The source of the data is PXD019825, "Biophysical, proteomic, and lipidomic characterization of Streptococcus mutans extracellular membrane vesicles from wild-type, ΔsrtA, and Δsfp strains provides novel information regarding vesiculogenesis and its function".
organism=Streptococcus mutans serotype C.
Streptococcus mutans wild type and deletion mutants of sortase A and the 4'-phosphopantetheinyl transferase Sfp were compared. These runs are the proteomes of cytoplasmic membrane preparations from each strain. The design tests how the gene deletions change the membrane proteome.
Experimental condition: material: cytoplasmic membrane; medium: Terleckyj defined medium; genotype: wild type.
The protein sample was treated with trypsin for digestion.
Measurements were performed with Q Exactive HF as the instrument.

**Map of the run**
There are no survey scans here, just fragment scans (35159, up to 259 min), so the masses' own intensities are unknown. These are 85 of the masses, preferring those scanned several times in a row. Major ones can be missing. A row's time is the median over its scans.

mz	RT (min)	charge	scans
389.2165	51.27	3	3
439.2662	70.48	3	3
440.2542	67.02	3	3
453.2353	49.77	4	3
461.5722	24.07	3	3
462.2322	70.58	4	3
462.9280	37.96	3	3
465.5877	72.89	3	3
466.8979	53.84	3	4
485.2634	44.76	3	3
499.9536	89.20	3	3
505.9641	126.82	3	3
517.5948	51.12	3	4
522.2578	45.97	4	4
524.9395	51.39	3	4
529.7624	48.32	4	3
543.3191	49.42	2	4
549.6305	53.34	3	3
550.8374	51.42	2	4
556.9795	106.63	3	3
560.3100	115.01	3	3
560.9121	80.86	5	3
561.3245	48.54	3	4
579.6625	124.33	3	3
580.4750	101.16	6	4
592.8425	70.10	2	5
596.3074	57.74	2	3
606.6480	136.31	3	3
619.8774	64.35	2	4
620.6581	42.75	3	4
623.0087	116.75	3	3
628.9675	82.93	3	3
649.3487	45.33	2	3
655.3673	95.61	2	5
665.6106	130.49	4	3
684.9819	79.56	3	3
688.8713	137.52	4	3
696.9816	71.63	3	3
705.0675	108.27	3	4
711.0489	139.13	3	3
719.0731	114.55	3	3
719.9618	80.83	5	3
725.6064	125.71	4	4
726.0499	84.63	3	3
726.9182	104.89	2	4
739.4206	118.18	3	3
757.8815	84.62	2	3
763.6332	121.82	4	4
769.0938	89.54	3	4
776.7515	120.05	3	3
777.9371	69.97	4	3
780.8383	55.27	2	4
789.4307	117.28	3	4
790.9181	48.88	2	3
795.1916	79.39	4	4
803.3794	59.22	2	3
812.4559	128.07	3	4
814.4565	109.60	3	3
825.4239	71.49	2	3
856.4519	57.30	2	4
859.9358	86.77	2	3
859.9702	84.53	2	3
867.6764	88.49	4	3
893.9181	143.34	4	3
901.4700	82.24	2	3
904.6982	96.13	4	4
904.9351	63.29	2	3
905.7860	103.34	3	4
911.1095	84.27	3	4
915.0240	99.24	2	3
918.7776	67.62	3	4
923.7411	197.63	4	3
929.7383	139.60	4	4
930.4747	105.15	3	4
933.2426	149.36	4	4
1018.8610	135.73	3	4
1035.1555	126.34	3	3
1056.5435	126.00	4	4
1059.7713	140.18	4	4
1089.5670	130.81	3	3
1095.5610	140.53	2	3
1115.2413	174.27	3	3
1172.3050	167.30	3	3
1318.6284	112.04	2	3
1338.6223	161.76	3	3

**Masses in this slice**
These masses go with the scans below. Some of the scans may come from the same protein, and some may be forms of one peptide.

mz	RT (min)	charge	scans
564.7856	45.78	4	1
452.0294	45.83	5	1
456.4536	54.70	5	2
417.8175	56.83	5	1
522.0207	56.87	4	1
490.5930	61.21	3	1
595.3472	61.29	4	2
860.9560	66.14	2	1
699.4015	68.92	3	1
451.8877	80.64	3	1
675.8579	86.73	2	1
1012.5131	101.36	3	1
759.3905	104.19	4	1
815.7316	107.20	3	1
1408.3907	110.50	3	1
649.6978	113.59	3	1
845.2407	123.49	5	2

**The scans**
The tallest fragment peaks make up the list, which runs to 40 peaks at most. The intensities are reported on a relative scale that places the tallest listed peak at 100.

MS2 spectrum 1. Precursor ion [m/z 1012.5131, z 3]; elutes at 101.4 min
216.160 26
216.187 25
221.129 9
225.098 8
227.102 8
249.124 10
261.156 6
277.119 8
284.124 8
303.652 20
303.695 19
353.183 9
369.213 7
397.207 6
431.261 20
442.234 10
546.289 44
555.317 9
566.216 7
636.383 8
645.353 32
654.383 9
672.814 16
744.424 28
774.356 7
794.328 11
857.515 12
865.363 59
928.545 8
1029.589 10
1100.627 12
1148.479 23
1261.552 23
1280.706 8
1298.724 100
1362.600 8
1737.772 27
Peptide call: SHPDEVEAPEGITFEVPTATAIVVN[+0.9840]GINK - confident, 98%
Labelled peaks: 221.129 = internal TF-28, 225.098 = b2, 227.102 = internal PE, 249.124 = internal TF, 261.156 = y2, 277.119 = internal FE, 284.124 = internal PEG, 369.213 = internal VPTA, 397.207 = internal VEAP, 431.261 = y4, 546.289 = y5, 566.216 = b5, 645.353 = y6, 672.814 = b13-18^2+, 744.424 = y7, 794.328 = b7, 857.515 = y8, 865.363 = b8, 928.545 = y9, 1029.589 = y10, 1100.627 = y11, 1148.479 = b11, 1261.552 = b12, 1280.706 = y13-18, 1298.724 = y13, 1362.600 = b13, 1737.772 = b16

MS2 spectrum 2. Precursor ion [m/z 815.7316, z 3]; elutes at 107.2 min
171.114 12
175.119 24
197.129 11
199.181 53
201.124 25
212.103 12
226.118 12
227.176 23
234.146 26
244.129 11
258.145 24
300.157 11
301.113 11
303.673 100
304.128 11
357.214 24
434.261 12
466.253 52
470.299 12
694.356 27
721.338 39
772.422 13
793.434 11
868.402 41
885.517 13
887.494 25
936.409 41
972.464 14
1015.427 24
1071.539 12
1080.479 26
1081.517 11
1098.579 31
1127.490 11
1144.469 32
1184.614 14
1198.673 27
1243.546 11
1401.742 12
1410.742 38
Peptide call: LISGVLAGQDFTVEM[+15.9949]FGDDSLSK - probable, 90%
Labelled peaks: 199.181 = a2, 226.118 = internal SGV-18, 227.176 = b2, 234.146 = y2, 244.129 = internal SGV, 258.145 = internal ISG, 301.113 = internal GQD, 357.214 = internal ISGV, 434.261 = y4, 470.299 = b5, 721.338 = y7, 868.402 = y8, 1015.427 = y9, 1080.479 = y10-64, 1144.469 = y10, 1184.614 = b12-18, 1243.546 = y11

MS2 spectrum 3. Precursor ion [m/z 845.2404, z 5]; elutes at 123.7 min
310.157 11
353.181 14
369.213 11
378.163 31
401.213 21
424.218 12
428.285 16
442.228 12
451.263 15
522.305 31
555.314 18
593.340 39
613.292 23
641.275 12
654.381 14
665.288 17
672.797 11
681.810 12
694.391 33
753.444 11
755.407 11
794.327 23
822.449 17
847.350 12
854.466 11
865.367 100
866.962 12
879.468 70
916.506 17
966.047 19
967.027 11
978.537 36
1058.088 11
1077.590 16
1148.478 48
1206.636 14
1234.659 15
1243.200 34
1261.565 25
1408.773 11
Compared with scan 1, the neutral mass is about 1186.65 Da heavier. The peaks in common include that scan's b7, b8, b11 and b12.
Peptide call: SHPDEVEAPEGITFEVPTATAIVVNGINKEVVGQTAAYIR - confident, 99%
Labelled peaks: 369.213 = internal VPTA, 378.163 = internal TFE, 442.228 = internal PTATA, 451.263 = y3, 522.305 = y4, 555.314 = internal PTATAI, 593.340 = y5, 641.275 = internal PDEVEA, 665.288 = b6, 672.797 = b13-18^2+, 681.810 = b13^2+, 694.391 = y6, 794.327 = b7, 822.449 = y7, 847.350 = b8-18, 865.367 = b8, 866.962 = y16^2+, 879.468 = y8, 916.506 = y17^2+, 966.047 = y18^2+, 978.537 = y9, 1058.088 = y20^2+, 1077.590 = y10, 1148.478 = b11, 1206.636 = y11, 1234.659 = y24-17^2+, 1243.200 = y24^2+, 1261.565 = b12

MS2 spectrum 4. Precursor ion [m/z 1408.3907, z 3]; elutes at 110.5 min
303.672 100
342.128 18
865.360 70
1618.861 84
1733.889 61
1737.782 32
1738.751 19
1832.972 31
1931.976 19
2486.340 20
Compared with scan 1, the neutral mass is about 1187.63 Da heavier. The peaks in common include scan 1's b8 and b16. Shifted by that mass: scan 1's y4 to 1618.861 (y15 here), y5 to 1733.889 (y16 here), y6 to 1832.972 (y17 here), y13 to 2486.340 (y24 here).
Peptide call: SHPDEVEAPEGITFEVPTATAIVVN[+0.9840]GINKEVVGQTAAYIR - possible, 50% / other - possible, 50%
Labelled peaks: 342.128 = internal PDE, 865.360 = b8, 1618.861 = y15, 1733.889 = y16, 1737.782 = b16, 1832.972 = y17, 2486.340 = y24

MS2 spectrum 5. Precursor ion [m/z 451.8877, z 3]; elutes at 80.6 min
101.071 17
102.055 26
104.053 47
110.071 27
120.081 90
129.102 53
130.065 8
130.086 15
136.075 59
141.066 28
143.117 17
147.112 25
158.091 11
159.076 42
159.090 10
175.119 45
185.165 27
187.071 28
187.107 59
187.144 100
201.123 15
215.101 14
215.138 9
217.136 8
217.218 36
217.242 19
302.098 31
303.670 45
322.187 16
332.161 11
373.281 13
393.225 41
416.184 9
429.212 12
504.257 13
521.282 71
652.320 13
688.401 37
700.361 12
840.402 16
Peptide call: GEDVLSTMQAFR - confident, 99%
Labelled peaks: 101.071 = Imm-Q, 102.055 = Imm-E, 104.053 = Imm-M, 120.081 = Imm-F, 158.091 = y1-17, 159.076 = a2, 175.119 = y1, 187.071 = b2, 302.098 = b3, 322.187 = y2, 393.225 = y3, 504.257 = y4-17, 521.282 = y4, 652.320 = y5, 840.402 = y7

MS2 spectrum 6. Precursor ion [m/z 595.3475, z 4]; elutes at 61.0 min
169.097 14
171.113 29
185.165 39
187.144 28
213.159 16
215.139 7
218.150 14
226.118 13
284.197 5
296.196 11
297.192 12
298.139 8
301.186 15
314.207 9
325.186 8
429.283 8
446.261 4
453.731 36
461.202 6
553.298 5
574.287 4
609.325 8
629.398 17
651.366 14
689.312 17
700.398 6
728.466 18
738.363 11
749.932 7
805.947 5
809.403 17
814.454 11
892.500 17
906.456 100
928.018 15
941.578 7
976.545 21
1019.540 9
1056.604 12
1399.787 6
Peptide call: VITLPAGVEVTNKDNVVTVKGPK - confident, 99%
Labelled peaks: 169.097 = internal PA, 185.165 = a2, 187.144 = internal IT-28, 213.159 = b2, 215.139 = internal IT, 226.118 = internal PAG, 296.196 = b3-18, 301.186 = y3, 314.207 = b3, 325.186 = internal PAGV, 429.283 = y4, 553.298 = internal PAGVEV, 629.398 = y6, 651.366 = y19^3+, 700.398 = y13^2+, 728.466 = y7, 749.932 = y14^2+, 805.947 = y15-17^2+, 814.454 = y15^2+, 892.500 = y17^2+, 928.018 = y18^2+, 941.578 = y9, 976.545 = y19^2+, 1056.604 = y10, 1399.787 = y13

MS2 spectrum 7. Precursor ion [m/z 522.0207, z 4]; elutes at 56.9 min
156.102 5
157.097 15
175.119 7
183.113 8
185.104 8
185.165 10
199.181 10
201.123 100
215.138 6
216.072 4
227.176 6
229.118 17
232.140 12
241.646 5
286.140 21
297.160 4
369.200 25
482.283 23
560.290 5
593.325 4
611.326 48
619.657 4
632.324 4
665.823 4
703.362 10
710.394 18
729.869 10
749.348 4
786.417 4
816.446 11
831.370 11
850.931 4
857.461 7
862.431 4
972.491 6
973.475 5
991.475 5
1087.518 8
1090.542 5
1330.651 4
Peptide call: DLGVEIKDKDDFVEIHGR - confident, 99%
Labelled peaks: 157.097 = internal GV, 175.119 = y1, 185.104 = y3^2+, 201.123 = a2, 229.118 = b2, 232.140 = y2, 241.646 = y4^2+, 286.140 = b3, 297.160 = y5-18^2+, 369.200 = y3, 482.283 = y4, 611.326 = y5, 619.657 = y16^3+, 665.823 = y11^2+, 710.394 = y6, 729.869 = y12^2+, 786.417 = y13^2+, 850.931 = y14^2+, 857.461 = y7, 972.491 = y8, 1087.518 = y9, 1330.651 = y11

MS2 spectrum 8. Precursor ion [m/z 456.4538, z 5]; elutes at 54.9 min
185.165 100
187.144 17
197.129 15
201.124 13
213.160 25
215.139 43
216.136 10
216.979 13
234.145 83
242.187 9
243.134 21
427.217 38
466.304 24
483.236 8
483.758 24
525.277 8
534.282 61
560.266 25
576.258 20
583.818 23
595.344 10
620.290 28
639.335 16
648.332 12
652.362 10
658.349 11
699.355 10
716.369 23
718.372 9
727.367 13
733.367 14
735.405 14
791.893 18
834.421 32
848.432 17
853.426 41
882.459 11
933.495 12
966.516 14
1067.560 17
Peptide call: VIEIKIEGTEVTLHRPNDSK - confident, 99%
Labelled peaks: 185.165 = a2, 187.144 = internal TL-28, 197.129 = internal TL-18, 201.124 = internal VT, 213.160 = b2, 215.139 = internal TL, 216.136 = y2-18, 234.145 = y2, 242.187 = internal IK, 243.134 = internal IE, 427.217 = y7^2+, 483.758 = y8^2+, 525.277 = y9-18^2+, 534.282 = y9^2+, 560.266 = y5, 583.818 = y10^2+, 639.335 = y11-18^2+, 648.332 = y11^2+, 716.369 = y6, 718.372 = y13-18^2+, 727.367 = y13^2+, 791.893 = y14^2+, 848.432 = y15^2+, 853.426 = y7, 966.516 = y8, 1067.560 = y9

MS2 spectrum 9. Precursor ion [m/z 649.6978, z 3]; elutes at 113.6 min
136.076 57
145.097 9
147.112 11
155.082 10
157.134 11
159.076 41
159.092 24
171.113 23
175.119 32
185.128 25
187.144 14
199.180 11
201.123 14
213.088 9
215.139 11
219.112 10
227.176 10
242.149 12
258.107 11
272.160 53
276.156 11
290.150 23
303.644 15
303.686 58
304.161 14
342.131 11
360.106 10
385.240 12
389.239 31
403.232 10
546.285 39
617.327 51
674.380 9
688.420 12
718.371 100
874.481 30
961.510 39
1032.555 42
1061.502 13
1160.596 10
Peptide call: SALIFAALQASGESVIIEK - confident, 99%
Labelled peaks: 147.112 = y1, 159.076 = b2, 272.160 = b3, 276.156 = y2, 290.150 = internal FAA, 385.240 = b4, 389.239 = y3, 403.232 = internal IFAA, 674.380 = b7, 688.420 = y6, 874.481 = y8, 961.510 = y9, 1032.555 = y10, 1160.596 = y11

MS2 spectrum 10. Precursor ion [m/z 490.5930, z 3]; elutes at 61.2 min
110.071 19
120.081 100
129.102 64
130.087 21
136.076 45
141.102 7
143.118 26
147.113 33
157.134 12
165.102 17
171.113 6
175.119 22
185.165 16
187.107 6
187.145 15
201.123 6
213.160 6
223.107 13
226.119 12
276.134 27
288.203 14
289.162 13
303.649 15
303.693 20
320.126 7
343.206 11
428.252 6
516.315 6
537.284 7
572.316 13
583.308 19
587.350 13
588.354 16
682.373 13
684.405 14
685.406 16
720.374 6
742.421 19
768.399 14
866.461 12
Peptide call: FQISQPSVSYSVK - probable, 90%
Labelled peaks: 120.081 = Imm-F, 129.102 = y1-18, 130.087 = y1-17, 136.076 = Imm-Y, 147.113 = y1, 276.134 = b2, 583.308 = y5, 682.373 = y6, 866.461 = y8

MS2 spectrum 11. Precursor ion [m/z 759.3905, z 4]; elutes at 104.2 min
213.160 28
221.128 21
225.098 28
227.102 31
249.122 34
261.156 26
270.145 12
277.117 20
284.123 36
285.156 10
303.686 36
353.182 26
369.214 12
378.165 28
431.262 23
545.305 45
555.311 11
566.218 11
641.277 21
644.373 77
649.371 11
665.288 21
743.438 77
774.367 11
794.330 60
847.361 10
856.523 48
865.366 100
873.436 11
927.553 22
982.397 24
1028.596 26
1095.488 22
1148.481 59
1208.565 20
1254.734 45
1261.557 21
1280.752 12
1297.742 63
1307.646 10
Relative to scan 1, the neutral mass is about 0.98 Da lighter. Shared peaks include that scan's b2, b5, b7, b8, b11, b12, y2 and y4. Moved by the same mass: that scan's y5 to 545.305, y6 to 644.373, y7 to 743.438, y8 to 856.523, y9 to 927.553.
Peptide call: SHPDEVEAPEGITFEVPTATAIVVNGINK - confident, 99%
Labelled peaks: 213.160 = internal IV, 221.128 = internal TF-28, 225.098 = b2, 227.102 = internal PE, 249.122 = internal TF, 261.156 = y2, 270.145 = internal PTA, 277.117 = internal FE, 284.123 = internal PEG, 285.156 = internal NGI, 369.214 = internal VPTA, 378.165 = internal TFE, 431.262 = y4, 545.305 = y5, 555.311 = internal PTATAI, 566.218 = b5, 641.277 = internal PDEVEA, 644.373 = y6, 649.371 = y13^2+, 665.288 = b6, 743.438 = y7, 794.330 = b7, 847.361 = b8-18, 856.523 = y8, 865.366 = b8, 927.553 = y9, 1028.596 = y10, 1148.481 = b11, 1261.557 = b12, 1297.742 = y13

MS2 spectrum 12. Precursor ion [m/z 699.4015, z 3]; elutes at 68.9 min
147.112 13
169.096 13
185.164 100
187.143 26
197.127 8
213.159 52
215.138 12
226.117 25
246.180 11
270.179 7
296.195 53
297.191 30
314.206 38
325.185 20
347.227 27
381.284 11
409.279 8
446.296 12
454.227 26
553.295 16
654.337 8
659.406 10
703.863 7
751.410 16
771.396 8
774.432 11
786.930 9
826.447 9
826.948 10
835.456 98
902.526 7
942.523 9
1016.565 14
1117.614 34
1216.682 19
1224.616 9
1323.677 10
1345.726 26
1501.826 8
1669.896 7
Relative to scan 6, this peptide measures about 282.18 Da lighter. The peaks in common include scan 6's b2 and b3. Moved by the same mass: scan 6's y6 to 347.227 (y3 here), y7 to 446.296 (y4 here), y9 to 659.406 (y6 here), y10 to 774.432 (y7 here), y13 to 1117.614 (y10 here).
Peptide call: VITLPAGVEVTNKDNVVTVK - confident, 99%
Labelled peaks: 147.112 = y1, 169.096 = internal PA, 185.164 = a2, 213.159 = b2, 215.138 = y4-17^2+, 226.117 = internal PAG, 246.180 = y2, 296.195 = b3-18, 314.206 = b3, 325.185 = internal PAGV, 347.227 = y3, 409.279 = b4-18, 446.296 = y4, 454.227 = internal PAGVE, 553.295 = internal PAGVEV, 659.406 = y6, 751.410 = y14^2+, 774.432 = y7, 786.930 = y15^2+, 826.447 = y16-18^2+, 826.948 = y16-17^2+, 835.456 = y16^2+, 902.526 = y8, 942.523 = y18^2+, 1016.565 = y9, 1117.614 = y10, 1216.682 = y11, 1345.726 = y12, 1501.826 = y14, 1669.896 = y16

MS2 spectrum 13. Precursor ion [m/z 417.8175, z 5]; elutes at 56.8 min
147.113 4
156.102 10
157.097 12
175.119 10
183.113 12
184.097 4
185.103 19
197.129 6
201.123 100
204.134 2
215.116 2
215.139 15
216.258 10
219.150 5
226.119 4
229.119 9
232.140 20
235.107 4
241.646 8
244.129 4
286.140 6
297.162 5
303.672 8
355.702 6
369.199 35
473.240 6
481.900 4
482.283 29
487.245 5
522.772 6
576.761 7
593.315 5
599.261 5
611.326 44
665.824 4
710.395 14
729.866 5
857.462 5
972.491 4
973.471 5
Same neutral mass as scan 7, at another charge and at about the same time. The peaks in common include scan 7's y4, y4^2+, y5, y6, y7, y8, y11^2+ and y12^2+.
Peptide call: DLGVEIKDKDDFVEIHGR - confident, 99%
Labelled peaks: 157.097 = internal GV, 175.119 = y1, 185.103 = y3^2+, 201.123 = a2, 215.116 = y2-17, 229.119 = b2, 232.140 = y2, 241.646 = y4^2+, 244.129 = internal KD, 286.140 = b3, 297.162 = y5-18^2+, 355.702 = y6^2+, 369.199 = y3, 482.283 = y4, 593.315 = y5-18, 611.326 = y5, 665.824 = y11^2+, 710.395 = y6, 729.866 = y12^2+, 857.462 = y7, 972.491 = y8

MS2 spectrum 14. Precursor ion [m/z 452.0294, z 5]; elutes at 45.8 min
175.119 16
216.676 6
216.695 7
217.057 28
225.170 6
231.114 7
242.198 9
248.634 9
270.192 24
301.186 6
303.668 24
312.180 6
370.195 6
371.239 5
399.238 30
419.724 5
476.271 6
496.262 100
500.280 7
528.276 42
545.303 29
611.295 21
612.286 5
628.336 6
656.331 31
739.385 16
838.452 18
Peptide call: RLEEQFNC[+57.0215]DLIVKDPSHR - confident, 99%
Labelled peaks: 175.119 = y1, 242.198 = a2, 248.634 = y4^2+, 270.192 = b2, 312.180 = y2, 370.195 = y6^2+, 371.239 = a3, 399.238 = b3, 419.724 = y7^2+, 476.271 = y8^2+, 496.262 = y4, 500.280 = a4, 528.276 = b4, 611.295 = y5, 628.336 = a5, 656.331 = b5, 739.385 = y6, 838.452 = y7

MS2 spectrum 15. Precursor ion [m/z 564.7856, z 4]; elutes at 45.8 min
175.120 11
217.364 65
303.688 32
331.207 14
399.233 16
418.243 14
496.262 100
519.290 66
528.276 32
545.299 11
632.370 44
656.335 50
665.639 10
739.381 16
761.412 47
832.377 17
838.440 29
The same neutral mass as scan 14, in a different charge state and at about the same time. Shared peaks include scan 14's b3, b4, b5, y1, y4 and y6.
Peptide call: RLEEQFNC[+57.0215]DLIVKDPSHR - probable, 90%
Labelled peaks: 175.120 = y1, 399.233 = b3, 496.262 = y4, 528.276 = b4, 656.335 = b5, 739.381 = y6
Another precursor seems to contribute: MKIESDQVEITSGVR/3 at m/z 564.63, with 331.207 = y3, 418.243 = y4, 519.290 = y5, 632.370 = y6, 761.412 = y7

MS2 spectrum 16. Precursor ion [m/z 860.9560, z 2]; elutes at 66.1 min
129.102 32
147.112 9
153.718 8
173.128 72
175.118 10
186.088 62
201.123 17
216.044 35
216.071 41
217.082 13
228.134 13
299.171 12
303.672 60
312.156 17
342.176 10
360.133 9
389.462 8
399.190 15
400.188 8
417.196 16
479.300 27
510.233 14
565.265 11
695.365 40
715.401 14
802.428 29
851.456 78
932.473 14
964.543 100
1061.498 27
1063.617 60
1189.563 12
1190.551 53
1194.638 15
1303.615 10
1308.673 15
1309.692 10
Peptide call: ANLNNMVIGVSEGFKK - confident, 99%
Labelled peaks: 129.102 = y1-18, 147.112 = y1, 186.088 = b2, 217.082 = internal SE, 228.134 = internal NL, 299.171 = b3, 342.176 = internal NLN, 360.133 = internal NNM, 479.300 = y4, 510.233 = b5-17, 695.365 = y6, 851.456 = y8, 964.543 = y9, 1063.617 = y10, 1194.638 = y11, 1308.673 = y12

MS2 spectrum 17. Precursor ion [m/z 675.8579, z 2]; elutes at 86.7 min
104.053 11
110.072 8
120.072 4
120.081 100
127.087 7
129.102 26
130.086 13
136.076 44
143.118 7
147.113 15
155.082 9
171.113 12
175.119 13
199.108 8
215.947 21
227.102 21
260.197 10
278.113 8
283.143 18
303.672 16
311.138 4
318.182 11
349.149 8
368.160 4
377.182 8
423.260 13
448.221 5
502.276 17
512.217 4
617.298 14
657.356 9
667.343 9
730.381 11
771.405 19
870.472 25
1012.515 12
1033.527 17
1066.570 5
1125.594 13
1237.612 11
Peptide call: LGFYVNYAYLK - confident, 99%
Labelled peaks: 120.081 = Imm-F, 129.102 = y1-18, 130.086 = y1-17, 136.076 = Imm-Y, 143.118 = a2, 147.113 = y1, 171.113 = b2, 260.197 = y2, 278.113 = internal NY, 283.143 = internal FY-28, 311.138 = internal FY, 318.182 = b3, 349.149 = internal NYA, 368.160 = internal GFY, 377.182 = internal YVN, 423.260 = y3, 448.221 = internal VNYA, 512.217 = internal NYAY, 657.356 = y5, 667.343 = precursor-17^2+, 771.405 = y6, 870.472 = y7, 1033.527 = y8, 1237.612 = y10

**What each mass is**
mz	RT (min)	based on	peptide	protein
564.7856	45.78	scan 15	RLEEQFNC[+57.0215]DLIVKDPSHR	LysR family transcriptional regulator (A0AAX1K2G2)
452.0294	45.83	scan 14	RLEEQFNC[+57.0215]DLIVKDPSHR	LysR family transcriptional regulator (A0AAX1K2G2)
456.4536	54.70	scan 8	VIEIKIEGTEVTLHRPNDSK	rplF
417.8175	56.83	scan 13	DLGVEIKDKDDFVEIHGR	aroA
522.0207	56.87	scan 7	DLGVEIKDKDDFVEIHGR	aroA
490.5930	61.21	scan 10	FQISQPSVSYSVK	LysR family transcriptional regulator (A0AAX1K2G2)
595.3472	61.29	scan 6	VITLPAGVEVTNKDNVVTVKGPK	rplF
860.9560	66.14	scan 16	ANLNNMVIGVSEGFKK	rplF
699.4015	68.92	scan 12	VITLPAGVEVTNKDNVVTVK	rplF
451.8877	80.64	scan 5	GEDVLSTMQAFR	aroA
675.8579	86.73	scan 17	LGFYVNYAYLK	LysR family transcriptional regulator (A0AAX1K2G2)
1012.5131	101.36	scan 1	SHPDEVEAPEGITFEVPTATAIVVN[+0.9840]GINK	rplF
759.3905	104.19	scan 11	SHPDEVEAPEGITFEVPTATAIVVNGINK	rplF
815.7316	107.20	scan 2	LISGVLAGQDFTVEM[+15.9949]FGDDSLSK	aroA
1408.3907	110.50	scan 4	SHPDEVEAPEGITFEVPTATAIVVN[+0.9840]GINKEVVGQTAAYIR (uncertain)	rplF, if the peptide is right
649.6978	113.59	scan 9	SALIFAALQASGESVIIEK	aroA
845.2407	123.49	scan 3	SHPDEVEAPEGITFEVPTATAIVVNGINKEVVGQTAAYIR	rplF

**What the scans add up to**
- Scans 1, 3, 6, 8, 11, 12 and 16: 6 peptides of Large ribosomal subunit protein uL6 (rplF, Q8DS28). These scans cover residues 8-30, 40-59, 70-85 and 110-149 of its 178 residues. Scan 4 may belong here too.
- Scans 2, 5, 7, 9 and 13: 4 peptides of 3-phosphoshikimate 1-carboxyvinyltransferase (aroA, Q8DUV8). These scans cover residues 45-74, 97-119 and 171-189 of its 427 residues.
- Scans 10, 14, 15 and 17: 3 peptides of LysR family transcriptional regulator (IGS65_008350, A0AAX1K2G2). These scans cover residues 25-55 and 265-275 of its 297 residues.